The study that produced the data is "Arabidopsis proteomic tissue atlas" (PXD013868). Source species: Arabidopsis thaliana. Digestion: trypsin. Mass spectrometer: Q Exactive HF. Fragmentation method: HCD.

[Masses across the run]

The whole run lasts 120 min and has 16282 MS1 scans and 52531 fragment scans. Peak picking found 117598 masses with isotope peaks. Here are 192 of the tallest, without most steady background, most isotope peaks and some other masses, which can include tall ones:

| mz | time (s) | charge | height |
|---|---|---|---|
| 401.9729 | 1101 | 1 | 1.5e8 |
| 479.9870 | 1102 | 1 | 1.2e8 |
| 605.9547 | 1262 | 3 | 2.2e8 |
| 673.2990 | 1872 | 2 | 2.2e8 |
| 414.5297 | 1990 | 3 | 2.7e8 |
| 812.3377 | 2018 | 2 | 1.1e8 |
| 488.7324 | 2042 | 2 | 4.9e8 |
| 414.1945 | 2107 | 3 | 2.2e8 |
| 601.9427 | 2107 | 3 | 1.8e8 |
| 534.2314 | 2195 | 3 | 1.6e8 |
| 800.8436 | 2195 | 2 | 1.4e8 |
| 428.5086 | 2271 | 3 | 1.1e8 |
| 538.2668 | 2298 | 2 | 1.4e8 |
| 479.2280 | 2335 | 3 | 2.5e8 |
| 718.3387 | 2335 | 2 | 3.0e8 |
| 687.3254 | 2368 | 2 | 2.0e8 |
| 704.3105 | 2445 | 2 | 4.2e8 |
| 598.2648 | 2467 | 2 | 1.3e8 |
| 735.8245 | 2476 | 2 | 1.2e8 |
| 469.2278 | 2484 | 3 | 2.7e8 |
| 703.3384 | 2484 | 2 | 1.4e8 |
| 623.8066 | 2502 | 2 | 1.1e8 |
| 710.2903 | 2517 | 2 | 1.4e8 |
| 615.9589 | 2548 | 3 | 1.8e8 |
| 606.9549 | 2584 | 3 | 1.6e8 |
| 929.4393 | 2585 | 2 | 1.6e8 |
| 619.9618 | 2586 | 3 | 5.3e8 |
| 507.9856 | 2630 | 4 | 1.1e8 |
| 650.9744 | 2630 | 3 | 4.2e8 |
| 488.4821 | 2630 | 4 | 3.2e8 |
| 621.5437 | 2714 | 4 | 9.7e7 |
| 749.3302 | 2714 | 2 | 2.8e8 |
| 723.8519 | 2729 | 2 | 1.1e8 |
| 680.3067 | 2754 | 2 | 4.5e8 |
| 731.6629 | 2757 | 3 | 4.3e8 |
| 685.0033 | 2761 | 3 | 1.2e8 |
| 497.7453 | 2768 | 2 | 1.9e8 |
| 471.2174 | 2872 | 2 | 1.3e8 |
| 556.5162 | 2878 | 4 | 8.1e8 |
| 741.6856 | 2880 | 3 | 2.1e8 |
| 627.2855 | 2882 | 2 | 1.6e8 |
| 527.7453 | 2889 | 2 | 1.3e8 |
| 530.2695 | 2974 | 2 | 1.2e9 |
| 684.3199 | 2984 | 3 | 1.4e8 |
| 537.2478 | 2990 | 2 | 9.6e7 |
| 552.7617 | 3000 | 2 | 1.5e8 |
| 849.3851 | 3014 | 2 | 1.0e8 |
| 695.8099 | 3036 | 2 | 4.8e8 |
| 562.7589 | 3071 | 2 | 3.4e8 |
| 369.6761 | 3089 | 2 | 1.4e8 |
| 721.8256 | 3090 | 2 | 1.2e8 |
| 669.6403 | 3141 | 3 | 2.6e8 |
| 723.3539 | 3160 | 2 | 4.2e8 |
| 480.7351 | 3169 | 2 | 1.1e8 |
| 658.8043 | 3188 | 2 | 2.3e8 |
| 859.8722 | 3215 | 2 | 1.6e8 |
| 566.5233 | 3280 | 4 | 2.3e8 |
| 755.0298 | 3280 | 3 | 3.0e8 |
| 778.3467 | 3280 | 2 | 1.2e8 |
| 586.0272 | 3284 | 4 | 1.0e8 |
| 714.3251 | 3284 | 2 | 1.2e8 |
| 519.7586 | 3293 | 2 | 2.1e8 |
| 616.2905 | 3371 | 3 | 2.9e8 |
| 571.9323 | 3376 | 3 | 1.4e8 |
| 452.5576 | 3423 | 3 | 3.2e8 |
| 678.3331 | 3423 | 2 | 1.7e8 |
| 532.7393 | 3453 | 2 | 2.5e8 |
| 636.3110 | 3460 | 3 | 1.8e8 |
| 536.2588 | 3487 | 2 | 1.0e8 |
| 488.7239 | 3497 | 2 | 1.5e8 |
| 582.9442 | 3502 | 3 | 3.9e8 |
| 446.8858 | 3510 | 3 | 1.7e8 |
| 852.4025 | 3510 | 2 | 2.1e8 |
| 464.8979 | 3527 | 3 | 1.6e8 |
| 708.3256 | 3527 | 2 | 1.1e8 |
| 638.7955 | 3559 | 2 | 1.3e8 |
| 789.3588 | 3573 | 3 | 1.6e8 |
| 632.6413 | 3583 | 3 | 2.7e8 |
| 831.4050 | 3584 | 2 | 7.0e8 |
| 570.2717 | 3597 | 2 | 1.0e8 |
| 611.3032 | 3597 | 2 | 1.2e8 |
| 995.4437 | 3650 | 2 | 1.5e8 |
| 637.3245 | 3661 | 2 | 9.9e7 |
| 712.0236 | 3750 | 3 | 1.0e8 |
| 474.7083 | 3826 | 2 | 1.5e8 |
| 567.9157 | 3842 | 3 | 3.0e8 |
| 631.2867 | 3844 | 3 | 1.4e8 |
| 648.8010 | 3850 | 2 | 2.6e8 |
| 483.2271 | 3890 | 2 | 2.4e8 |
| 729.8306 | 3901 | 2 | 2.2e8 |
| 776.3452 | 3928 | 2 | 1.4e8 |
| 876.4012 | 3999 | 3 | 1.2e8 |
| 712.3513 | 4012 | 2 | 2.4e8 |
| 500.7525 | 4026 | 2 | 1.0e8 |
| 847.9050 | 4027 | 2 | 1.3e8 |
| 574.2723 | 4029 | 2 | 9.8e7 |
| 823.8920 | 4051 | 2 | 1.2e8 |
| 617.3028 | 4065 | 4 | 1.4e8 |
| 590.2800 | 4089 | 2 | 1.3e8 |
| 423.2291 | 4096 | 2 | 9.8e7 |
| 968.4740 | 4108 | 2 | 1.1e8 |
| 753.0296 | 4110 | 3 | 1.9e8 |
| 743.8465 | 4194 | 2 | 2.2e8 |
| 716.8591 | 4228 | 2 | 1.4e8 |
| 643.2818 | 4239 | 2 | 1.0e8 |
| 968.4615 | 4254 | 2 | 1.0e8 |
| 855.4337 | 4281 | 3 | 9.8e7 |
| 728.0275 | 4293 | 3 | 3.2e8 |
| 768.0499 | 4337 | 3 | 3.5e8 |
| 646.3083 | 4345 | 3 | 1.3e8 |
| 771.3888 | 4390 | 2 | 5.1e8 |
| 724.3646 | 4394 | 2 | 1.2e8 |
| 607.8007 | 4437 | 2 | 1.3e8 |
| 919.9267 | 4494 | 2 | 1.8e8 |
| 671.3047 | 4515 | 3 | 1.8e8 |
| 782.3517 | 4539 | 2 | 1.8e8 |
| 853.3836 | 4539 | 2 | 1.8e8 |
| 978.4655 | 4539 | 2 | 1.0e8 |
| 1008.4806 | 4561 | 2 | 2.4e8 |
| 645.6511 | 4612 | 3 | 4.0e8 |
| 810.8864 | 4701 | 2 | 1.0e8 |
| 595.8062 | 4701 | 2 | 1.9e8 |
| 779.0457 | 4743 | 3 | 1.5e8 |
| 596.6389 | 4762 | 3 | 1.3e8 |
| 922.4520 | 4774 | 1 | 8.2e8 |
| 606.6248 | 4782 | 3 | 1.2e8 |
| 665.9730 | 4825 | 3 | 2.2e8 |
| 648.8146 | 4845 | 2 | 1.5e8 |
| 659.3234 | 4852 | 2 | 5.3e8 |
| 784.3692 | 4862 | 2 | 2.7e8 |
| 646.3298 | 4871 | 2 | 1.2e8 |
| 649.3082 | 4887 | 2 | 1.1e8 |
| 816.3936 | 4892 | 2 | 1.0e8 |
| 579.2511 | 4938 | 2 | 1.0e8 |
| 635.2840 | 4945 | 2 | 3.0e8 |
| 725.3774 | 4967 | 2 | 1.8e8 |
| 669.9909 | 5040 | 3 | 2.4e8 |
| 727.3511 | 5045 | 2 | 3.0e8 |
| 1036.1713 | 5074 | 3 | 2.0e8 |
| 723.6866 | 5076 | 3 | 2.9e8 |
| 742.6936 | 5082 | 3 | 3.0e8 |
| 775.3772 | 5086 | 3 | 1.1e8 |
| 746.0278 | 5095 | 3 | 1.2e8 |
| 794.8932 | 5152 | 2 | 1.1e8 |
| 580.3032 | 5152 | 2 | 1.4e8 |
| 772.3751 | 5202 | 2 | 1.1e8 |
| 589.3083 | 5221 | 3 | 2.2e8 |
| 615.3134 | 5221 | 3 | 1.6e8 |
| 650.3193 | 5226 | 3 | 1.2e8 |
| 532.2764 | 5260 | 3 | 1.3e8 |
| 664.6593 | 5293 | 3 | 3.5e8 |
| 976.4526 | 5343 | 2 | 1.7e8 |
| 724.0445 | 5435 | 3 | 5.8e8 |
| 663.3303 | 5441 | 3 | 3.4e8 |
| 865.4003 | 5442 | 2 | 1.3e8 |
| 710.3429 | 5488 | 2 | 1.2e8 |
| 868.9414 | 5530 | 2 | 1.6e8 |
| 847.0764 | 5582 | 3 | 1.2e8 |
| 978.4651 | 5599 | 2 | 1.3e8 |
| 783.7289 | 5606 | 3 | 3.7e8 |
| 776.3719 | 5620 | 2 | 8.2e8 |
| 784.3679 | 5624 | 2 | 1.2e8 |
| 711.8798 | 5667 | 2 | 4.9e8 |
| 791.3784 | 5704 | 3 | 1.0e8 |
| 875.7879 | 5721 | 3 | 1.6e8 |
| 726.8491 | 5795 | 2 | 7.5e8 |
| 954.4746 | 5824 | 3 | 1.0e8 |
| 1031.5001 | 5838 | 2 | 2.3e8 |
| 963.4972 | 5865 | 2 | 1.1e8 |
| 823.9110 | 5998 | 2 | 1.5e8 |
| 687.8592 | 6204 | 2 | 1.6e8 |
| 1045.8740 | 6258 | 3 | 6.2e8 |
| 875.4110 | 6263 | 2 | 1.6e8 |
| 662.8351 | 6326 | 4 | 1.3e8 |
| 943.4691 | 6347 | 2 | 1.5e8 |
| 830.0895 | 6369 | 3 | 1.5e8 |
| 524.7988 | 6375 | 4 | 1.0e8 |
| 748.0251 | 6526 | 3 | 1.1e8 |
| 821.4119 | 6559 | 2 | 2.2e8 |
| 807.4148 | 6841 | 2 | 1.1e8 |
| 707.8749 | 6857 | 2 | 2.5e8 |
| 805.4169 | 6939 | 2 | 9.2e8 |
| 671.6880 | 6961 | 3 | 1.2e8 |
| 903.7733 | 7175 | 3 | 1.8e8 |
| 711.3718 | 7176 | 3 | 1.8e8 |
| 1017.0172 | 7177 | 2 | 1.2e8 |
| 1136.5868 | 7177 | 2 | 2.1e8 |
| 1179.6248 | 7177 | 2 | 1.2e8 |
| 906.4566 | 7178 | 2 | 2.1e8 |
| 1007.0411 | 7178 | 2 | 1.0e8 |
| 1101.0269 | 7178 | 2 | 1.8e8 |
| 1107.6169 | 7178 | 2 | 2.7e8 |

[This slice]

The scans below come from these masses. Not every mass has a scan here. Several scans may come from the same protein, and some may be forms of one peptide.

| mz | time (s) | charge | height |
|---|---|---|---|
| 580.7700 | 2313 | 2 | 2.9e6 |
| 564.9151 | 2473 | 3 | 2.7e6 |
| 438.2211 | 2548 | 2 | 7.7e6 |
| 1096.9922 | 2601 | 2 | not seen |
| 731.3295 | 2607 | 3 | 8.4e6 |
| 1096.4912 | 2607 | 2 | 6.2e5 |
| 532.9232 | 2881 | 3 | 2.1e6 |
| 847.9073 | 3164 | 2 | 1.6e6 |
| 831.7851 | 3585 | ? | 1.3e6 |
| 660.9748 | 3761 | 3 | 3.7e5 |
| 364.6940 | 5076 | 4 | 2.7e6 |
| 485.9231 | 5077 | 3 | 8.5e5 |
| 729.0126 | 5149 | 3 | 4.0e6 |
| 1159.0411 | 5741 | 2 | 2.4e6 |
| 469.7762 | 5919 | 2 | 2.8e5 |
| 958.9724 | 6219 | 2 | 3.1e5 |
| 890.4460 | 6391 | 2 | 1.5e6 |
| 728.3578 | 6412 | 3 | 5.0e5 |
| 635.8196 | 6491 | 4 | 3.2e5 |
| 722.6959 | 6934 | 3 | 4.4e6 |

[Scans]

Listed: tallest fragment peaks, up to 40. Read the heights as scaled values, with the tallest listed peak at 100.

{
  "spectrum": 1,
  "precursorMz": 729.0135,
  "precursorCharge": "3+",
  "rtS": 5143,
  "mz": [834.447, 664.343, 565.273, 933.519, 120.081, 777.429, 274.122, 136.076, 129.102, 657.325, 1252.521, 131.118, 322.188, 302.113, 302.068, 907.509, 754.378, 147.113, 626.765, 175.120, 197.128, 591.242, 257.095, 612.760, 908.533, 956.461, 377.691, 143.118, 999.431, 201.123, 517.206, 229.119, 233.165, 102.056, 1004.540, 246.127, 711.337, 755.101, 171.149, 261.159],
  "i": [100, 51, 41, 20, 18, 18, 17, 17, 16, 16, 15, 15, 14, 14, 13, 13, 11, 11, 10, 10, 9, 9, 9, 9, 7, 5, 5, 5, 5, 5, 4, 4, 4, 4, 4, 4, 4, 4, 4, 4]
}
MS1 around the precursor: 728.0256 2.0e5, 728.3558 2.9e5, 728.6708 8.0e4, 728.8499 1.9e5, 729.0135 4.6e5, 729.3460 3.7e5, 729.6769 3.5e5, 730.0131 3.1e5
Best hit: LC[+57.0215]NEEKYDEAVGLVNEFR (99%)
From: Pentatricopeptide repeat-containing protein At1g71210, mitochondrial (At1g71210, Q8GZA6)
Interpreted peaks: E immonium 102.056; F immonium 120.081; Y immonium 136.076; y1 175.120; a2 246.127; b2 274.122; y2 322.188; b4 517.206; y4 565.273; b9²⁺ 591.242; b10²⁺ 626.765; y5 664.343; y6 777.429; y7 834.447; y8 933.519; y16²⁺ 956.461; y9 1004.540; b10 1252.521

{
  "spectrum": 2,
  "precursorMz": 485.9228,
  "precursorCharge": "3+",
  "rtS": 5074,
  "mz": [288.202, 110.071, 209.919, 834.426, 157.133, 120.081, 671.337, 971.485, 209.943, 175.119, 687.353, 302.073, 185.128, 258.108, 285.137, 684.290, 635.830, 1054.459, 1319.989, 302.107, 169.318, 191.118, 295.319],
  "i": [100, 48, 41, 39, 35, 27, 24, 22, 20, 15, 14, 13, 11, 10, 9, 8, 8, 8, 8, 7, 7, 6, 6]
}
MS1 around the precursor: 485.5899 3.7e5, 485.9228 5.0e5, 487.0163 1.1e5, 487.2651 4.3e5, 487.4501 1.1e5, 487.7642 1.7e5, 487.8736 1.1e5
Best hit: IADALHFFHDLR as its M+1 isotope (99%)
From: Pentatricopeptide repeat-containing protein At1g71210, mitochondrial (At1g71210, Q8GZA6)
Interpreted peaks: H immonium 110.071; F immonium 120.081; a2 157.133; y1 175.119; b2 185.128; internal ADA 258.108; y2 288.202; y11²⁺ 671.337; y5 687.353; y6 834.426; y7 971.485

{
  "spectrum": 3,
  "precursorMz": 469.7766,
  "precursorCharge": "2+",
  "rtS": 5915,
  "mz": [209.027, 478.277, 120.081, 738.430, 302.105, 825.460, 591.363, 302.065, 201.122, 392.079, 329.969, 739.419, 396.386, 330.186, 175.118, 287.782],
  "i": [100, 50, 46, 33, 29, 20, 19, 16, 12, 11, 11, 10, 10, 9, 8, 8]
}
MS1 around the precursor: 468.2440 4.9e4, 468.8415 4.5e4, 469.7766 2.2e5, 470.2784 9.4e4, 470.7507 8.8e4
Best hit: LSFLGFVR (99%)
From: CDPK-related kinase 1 (CRK1, O80673) (or a close relative)
Interpreted peaks: F immonium 120.081; y1 175.118; b2 201.122; b3-H2O 330.186; y4 478.277; y5 591.363; y6 738.430; y7 825.460

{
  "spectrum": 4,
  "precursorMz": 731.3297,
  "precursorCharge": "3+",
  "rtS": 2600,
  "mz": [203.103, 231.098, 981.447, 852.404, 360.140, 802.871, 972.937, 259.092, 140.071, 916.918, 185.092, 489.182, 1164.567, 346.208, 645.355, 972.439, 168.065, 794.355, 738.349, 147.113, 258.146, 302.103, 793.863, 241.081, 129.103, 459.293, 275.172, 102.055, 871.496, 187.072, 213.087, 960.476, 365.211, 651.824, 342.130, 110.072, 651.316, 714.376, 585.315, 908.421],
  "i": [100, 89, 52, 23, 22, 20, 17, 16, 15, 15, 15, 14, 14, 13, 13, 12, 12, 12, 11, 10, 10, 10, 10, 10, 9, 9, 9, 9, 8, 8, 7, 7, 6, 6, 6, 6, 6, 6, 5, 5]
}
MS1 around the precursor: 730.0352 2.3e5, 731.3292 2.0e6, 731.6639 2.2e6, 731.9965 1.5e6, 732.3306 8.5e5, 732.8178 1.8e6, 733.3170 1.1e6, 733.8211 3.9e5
Best hit: TEEEVESSHGFNNSGELAQK (99%)
From: NAC domain-containing protein 19 (NAC019, Q9C932)
Interpreted peaks: E immonium 102.055; H immonium 110.072; y1-H2O 129.103; y1 147.113; internal GE 187.072; a2 203.103; b2-H2O 213.087; b2 231.098; internal EE-H2O 241.081; y2-NH3 258.146; internal EE 259.092; y2 275.172; b3-H2O 342.130; y3 346.208; b3 360.140; y4 459.293; b4 489.182; y6 645.355; y12²⁺ 651.316; y7-H2O 714.376; y14²⁺ 738.349; y15-H2O²⁺ 793.863; y15-NH3²⁺ 794.355; y15²⁺ 802.871; y16²⁺ 852.404; y17²⁺ 916.918; y9 960.476; y18-H2O²⁺ 972.439; y18-NH3²⁺ 972.937; y18²⁺ 981.447; y11 1164.567

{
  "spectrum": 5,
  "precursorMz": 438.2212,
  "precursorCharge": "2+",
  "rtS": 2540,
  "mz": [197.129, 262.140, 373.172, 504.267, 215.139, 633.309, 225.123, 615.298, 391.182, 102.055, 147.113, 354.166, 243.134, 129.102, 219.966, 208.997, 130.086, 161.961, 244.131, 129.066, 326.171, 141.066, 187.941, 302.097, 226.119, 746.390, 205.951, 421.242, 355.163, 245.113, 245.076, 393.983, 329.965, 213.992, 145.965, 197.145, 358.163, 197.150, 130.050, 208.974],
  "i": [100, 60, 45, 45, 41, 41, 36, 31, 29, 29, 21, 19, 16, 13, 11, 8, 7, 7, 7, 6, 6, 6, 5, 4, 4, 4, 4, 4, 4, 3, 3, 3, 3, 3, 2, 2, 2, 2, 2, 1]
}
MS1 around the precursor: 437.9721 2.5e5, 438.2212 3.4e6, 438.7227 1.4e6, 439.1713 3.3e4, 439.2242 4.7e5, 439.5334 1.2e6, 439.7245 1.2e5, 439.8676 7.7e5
Best hit: ELELEDK (35%) or ELEIEDK (30%) or EIEIEDK (30%)
From: Probable protein arginine N-methyltransferase 6 (PRMT6, Q08A71)
Interpreted peaks, taking the likeliest candidate: a1 102.055; y1-H2O 129.102; y1-NH3 130.086; y1 147.113; a2 215.139; b2-H2O 225.123; b2 243.134; y2-H2O 244.131; internal ED 245.076; y2-NH3 245.113; y2 262.140; b3-H2O 354.166; internal LED 358.163; y3-H2O 373.172; y3 391.182; y4 504.267; y5-H2O 615.298; y5 633.309; y6 746.390

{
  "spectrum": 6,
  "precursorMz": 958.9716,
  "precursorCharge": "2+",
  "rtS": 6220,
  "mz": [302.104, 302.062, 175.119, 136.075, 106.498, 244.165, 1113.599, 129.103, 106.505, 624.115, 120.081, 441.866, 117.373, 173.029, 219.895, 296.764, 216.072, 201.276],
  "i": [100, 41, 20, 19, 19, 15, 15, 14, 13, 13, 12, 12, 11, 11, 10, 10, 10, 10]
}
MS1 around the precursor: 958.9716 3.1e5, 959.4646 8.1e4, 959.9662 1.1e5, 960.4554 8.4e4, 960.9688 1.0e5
Best hit: no peptide assigned

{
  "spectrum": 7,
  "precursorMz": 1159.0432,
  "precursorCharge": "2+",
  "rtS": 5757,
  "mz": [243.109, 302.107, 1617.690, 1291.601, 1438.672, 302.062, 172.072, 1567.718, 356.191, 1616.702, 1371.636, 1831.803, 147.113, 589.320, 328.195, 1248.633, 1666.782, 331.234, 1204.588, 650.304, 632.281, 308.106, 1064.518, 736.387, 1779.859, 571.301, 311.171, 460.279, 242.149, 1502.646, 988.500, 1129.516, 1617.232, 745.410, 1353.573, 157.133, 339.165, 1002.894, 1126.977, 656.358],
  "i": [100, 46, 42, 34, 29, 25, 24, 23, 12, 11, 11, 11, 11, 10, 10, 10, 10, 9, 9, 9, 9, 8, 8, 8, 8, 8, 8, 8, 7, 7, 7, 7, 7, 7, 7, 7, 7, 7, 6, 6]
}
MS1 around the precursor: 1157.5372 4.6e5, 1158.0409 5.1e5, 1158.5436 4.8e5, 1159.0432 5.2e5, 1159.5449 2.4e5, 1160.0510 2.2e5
Best hit: FC[+57.0215]GTALVEFSSEQDTQDILR as its M+1 isotope (90%)
From: La protein 2 (LA2, Q0V7U7)
Interpreted peaks: b2 308.106; b6-H2O 632.281; b6 650.304; y6 745.410; y8 988.500; y10 1204.588; y11 1291.601; y12 1438.672; y13 1567.718; y14 1666.782; y15 1779.859

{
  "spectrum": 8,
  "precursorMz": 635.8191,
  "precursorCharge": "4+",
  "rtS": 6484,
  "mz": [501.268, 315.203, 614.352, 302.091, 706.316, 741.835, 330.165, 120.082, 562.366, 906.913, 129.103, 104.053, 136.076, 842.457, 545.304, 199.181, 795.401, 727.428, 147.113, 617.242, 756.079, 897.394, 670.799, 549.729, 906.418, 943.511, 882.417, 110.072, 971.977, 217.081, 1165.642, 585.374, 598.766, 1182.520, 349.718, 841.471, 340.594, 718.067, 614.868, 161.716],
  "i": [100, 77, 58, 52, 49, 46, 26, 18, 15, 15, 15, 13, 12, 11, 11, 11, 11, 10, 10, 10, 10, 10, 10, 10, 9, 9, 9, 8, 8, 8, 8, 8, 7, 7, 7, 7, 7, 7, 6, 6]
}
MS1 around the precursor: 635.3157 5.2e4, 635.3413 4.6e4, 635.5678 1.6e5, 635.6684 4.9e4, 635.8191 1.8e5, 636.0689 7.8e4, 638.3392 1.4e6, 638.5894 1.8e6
Best hit: TDREDVHMNIEAALTDLIGEPAK as its M+2 isotope (99%)
From: Argininosuccinate lyase, chloroplastic (At5g10920, Q9LEU8)
Interpreted peaks: M immonium 104.053; H immonium 110.072; y1-H2O 129.103; y1 147.113; b2 217.081; y3 315.203; internal LTD 330.165; y5 501.268; b9²⁺ 549.729; y6 614.352; b5 617.242; b11²⁺ 670.799; b12²⁺ 706.316; y7 727.428; b13²⁺ 741.835; y8 842.457; b16-H2O²⁺ 897.394; b16²⁺ 906.418; b16²⁺ 13C 906.913; y9 943.511

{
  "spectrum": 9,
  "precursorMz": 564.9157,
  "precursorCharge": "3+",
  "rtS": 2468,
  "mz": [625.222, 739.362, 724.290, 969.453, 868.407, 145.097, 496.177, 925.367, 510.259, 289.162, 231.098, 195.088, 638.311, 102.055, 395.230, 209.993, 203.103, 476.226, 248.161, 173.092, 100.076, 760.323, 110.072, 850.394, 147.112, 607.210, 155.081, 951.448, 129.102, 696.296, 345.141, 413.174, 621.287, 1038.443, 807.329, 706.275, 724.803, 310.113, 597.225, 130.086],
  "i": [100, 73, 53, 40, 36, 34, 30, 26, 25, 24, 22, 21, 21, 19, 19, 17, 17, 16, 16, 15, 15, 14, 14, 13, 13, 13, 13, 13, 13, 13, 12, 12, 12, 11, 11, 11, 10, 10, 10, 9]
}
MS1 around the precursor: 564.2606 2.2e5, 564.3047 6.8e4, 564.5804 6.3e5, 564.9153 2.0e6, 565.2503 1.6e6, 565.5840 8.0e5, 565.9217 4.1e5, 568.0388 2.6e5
Best hit: GHDGEEVTETQDFTK (99%)
From: DNA-directed RNA polymerase II subunit 2 (NRPB2, P38420)
Interpreted peaks: E immonium 102.055; H immonium 110.072; y1-H2O 129.102; y1-NH3 130.086; y1 147.112; b2 195.088; internal TE-CO 203.103; internal TE 231.098; y2 248.161; b3 310.113; internal TQD 345.141; y3 395.230; b8²⁺ 413.174; y8-H2O²⁺ 476.226; b5 496.177; y4 510.259; a6 597.225; b6-H2O 607.210; y5-NH3 621.287; b6 625.222; y5 638.311; a7 696.296; b7-H2O 706.275; b7 724.290; y6 739.362; b8-H2O 807.329; y7-H2O 850.394; y7 868.407; y8-H2O 951.448; y8 969.453

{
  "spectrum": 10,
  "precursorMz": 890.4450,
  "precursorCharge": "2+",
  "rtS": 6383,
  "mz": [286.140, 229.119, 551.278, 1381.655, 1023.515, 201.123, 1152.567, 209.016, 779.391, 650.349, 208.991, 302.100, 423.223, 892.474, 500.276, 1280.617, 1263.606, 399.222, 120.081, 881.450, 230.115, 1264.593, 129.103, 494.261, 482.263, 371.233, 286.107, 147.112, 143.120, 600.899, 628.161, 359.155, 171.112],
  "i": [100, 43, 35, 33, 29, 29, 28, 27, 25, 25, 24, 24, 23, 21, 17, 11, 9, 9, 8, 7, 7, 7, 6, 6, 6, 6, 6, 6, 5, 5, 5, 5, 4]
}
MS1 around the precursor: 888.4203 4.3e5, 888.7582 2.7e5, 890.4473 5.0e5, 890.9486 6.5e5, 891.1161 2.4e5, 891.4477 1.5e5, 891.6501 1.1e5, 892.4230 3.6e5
Best hit: DLGLTQEMLEVGAFEK (99%)
From: U-box domain-containing protein 44 (PUB44, Q9LM76)
Interpreted peaks: F immonium 120.081; y1-H2O 129.103; y1 147.112; internal LG 171.112; a2 201.123; b2 229.119; internal TQ 230.115; b3 286.140; internal TQE 359.155; b4 399.222; y3 423.223; b5-H2O 482.263; y4 494.261; b5 500.276; y5 551.278; y6 650.349; y7 779.391; y8 892.474; y9 1023.515; y10 1152.567; y11 1280.617; y12 1381.655

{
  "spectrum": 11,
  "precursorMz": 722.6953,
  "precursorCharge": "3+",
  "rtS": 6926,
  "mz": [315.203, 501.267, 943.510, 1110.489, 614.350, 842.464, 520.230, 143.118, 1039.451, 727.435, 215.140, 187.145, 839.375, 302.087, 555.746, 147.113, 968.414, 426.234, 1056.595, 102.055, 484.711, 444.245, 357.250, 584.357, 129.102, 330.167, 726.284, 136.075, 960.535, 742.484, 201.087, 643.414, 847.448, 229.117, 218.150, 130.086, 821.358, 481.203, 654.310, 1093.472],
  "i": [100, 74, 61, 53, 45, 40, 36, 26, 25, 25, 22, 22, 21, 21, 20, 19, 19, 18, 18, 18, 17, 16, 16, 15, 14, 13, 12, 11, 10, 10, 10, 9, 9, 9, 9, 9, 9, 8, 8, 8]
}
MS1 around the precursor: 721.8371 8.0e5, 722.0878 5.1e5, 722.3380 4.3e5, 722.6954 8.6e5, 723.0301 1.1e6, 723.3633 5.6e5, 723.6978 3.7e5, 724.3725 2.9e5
Best hit: EDVHMNIEAALTDLIGEPAK (99%)
From: Argininosuccinate lyase, chloroplastic (At5g10920, Q9LEU8)
Interpreted peaks: a1 102.055; y1-H2O 129.102; y1-NH3 130.086; y1 147.113; internal LT-CO 187.145; internal EA 201.087; internal LT 215.140; y2 218.150; internal DL 229.117; y3 315.203; internal LTD 330.167; y4-H2O 426.234; y4 444.245; b4 481.203; b8²⁺ 484.711; y5 501.267; b9²⁺ 520.230; b10²⁺ 555.746; y6 614.350; b6 726.284; y7 727.435; b7-H2O 821.358; b7 839.375; y8 842.464; y9 943.510; b8 968.414; b9 1039.451; y10 1056.595; b10-NH3 1093.472; b10 1110.489

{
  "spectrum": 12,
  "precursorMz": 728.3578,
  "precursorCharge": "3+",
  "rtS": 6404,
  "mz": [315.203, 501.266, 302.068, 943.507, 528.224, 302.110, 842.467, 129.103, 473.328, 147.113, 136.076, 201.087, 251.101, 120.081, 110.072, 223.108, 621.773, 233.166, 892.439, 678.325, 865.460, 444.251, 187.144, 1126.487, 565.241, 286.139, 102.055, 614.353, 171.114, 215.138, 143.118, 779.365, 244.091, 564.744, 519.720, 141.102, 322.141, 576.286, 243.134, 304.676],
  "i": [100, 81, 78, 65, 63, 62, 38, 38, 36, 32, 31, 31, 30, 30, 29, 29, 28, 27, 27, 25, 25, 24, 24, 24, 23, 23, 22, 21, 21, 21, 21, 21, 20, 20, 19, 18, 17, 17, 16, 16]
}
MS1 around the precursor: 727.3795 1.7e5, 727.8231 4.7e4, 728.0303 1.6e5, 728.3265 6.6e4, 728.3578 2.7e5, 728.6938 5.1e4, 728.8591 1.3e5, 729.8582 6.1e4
Best hit: EDVHM[+15.9949]NIEAALTDLIGEPAK as its M+1 isotope (85%)
From: Argininosuccinate lyase, chloroplastic (At5g10920, Q9LEU8)
Interpreted peaks: a1 102.055; H immonium 110.072; y1-H2O 129.103; internal IG-CO 143.118; y1 147.113; internal IG 171.114; internal LT-CO 187.144; internal EA 201.087; internal LT 215.138; internal IE 243.134; y3 315.203; y4 444.251; y5 501.266; b9-NH3²⁺ 519.720; b9²⁺ 528.224; y6 614.353; y8 842.467; y9 943.507; b10 1126.487

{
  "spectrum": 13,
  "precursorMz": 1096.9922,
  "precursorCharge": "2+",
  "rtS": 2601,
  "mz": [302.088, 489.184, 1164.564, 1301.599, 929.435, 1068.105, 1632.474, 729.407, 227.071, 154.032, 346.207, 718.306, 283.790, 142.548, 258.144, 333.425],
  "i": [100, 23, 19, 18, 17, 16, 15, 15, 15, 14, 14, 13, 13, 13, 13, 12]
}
Best hit: TEEEVESSHGFNNSGELAQK as its M+1 isotope (60%)
From: NAC domain-containing protein 19 (NAC019, Q9C932), if the peptide is right
Interpreted peaks: y2-NH3 258.144; y3 346.207; b4 489.184; y11 1164.564; y12 1301.599

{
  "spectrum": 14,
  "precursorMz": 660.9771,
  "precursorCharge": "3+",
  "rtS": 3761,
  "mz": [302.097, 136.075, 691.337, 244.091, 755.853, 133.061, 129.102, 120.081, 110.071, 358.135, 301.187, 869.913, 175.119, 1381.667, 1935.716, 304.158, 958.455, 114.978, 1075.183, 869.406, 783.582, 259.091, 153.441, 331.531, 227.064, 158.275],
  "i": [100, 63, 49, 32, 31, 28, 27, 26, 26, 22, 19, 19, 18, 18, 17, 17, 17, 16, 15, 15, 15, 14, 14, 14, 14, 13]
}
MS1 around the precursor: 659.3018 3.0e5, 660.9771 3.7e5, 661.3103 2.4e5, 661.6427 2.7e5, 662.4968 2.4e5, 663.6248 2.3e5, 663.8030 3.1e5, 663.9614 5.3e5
Best hit: DQNLESEFTQEKVEER (90%)
From: FRIGIDA-like protein 1 (FRL1, Q9FFF1)
Interpreted peaks: F immonium 120.081; y1 175.119; b2-NH3 227.064; b2 244.091; y2 304.158; b3 358.135; y11²⁺ 691.337; y12²⁺ 755.853; y14²⁺ 869.406; y14²⁺ 13C 869.913; y11 1381.667

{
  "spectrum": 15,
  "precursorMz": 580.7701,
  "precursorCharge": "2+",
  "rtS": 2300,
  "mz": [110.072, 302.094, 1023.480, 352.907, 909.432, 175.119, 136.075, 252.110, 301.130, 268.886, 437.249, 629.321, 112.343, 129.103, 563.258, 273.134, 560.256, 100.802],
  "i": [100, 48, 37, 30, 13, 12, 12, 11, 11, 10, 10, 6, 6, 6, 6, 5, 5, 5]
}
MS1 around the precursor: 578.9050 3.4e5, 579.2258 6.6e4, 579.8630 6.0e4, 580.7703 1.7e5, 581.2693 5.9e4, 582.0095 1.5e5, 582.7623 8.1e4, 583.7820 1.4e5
Best hit: HNDEIDYVR (99%)
From: Zinc finger CCCH domain-containing protein 42 (At3g47120, Q9SD61)
Interpreted peaks: H immonium 110.072; Y immonium 136.075; y1 175.119; b2 252.110; y3 437.249; y7 909.432; y8 1023.480

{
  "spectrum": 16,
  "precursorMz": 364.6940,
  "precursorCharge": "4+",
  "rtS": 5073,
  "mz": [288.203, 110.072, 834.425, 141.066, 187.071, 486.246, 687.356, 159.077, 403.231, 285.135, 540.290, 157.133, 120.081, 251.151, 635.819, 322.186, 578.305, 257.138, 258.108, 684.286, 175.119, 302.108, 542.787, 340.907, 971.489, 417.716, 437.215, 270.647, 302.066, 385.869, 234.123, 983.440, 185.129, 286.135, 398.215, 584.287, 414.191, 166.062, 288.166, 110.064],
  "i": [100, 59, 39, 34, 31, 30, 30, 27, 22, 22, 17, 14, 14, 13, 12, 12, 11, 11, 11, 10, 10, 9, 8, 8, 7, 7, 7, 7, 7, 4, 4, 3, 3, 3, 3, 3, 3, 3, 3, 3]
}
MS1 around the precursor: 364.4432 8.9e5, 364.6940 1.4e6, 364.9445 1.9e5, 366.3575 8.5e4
Best hit: IADALHFFHDLR as its M+1 isotope (99%)
From: Pentatricopeptide repeat-containing protein At1g71210, mitochondrial (At1g71210, Q8GZA6)
Interpreted peaks: H immonium 110.072; F immonium 120.081; a2 157.133; internal AD-CO 159.077; y1 175.119; b2 185.129; internal AD 187.071; internal LH 251.151; internal HF-CO 257.138; internal ADA 258.108; y4²⁺ 270.647; internal HF 285.135; y2 288.203; internal ALH 322.186; y9³⁺ 385.869; y3 403.231; y6²⁺ 417.716; internal DALH 437.215; y7²⁺ 486.246; y4 540.290; y8²⁺ 542.787; y9²⁺ 578.305; b10²⁺ 584.287; y10²⁺ 635.819; y5 687.356; y6 834.425; y7 971.489

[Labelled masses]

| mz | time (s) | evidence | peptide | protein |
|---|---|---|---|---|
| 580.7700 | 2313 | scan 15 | HNDEIDYVR | At3g47120 |
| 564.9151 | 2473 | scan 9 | GHDGEEVTETQDFTK | NRPB2 |
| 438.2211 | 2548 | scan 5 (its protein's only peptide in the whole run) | ELELEDK (I or L uncertain) | PRMT6 (rests on one peptide) |
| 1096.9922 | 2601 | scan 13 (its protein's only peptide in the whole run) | TEEEVESSHGFNNSGELAQK as its M+1 isotope (uncertain) | NAC019, if the peptide is right (rests on one peptide) |
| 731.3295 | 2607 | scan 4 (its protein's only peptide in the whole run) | TEEEVESSHGFNNSGELAQK | NAC019 (rests on one peptide) |
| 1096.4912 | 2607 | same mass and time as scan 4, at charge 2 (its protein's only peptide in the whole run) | TEEEVESSHGFNNSGELAQK | NAC019 (rests on one peptide) |
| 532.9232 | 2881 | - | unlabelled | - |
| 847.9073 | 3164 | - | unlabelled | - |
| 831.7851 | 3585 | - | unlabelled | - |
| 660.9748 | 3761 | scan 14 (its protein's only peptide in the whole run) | DQNLESEFTQEKVEER | FRL1 (rests on one peptide) |
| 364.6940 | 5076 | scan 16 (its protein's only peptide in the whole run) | IADALHFFHDLR as its M+1 isotope | At1g71210 (rests on one peptide) |
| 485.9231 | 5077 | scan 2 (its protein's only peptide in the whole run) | IADALHFFHDLR as its M+1 isotope | At1g71210 (rests on one peptide) |
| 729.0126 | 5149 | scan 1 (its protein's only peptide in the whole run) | LC[+57.0215]NEEKYDEAVGLVNEFR | At1g71210 (rests on one peptide) |
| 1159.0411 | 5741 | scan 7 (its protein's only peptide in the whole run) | FC[+57.0215]GTALVEFSSEQDTQDILR as its M+1 isotope | LA2 (rests on one peptide) |
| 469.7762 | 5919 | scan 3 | LSFLGFVR | CRK1 (or a close relative) |
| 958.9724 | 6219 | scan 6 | unlabelled | - |
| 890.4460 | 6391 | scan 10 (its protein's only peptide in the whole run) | DLGLTQEMLEVGAFEK | PUB44 (rests on one peptide) |
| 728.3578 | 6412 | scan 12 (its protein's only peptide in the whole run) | EDVHM[+15.9949]NIEAALTDLIGEPAK as its M+1 isotope | At5g10920 (rests on one peptide) |
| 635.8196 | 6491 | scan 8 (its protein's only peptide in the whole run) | TDREDVHMNIEAALTDLIGEPAK as its M+2 isotope | At5g10920 (rests on one peptide) |
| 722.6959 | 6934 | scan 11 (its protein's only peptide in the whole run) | EDVHMNIEAALTDLIGEPAK | At5g10920 (rests on one peptide) |

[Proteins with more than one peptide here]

- Scans 1, 2 and 16: 2 peptides of Pentatricopeptide repeat-containing protein At1g71210, mitochondrial (At1g71210, Q8GZA6). These scans cover residues 654-665 and 717-734 of its 879 residues.
- Scans 8, 11 and 12: 2 peptides of Argininosuccinate lyase, chloroplastic (At5g10920, Q9LEU8). These scans cover residues 135-157 of its 517 residues.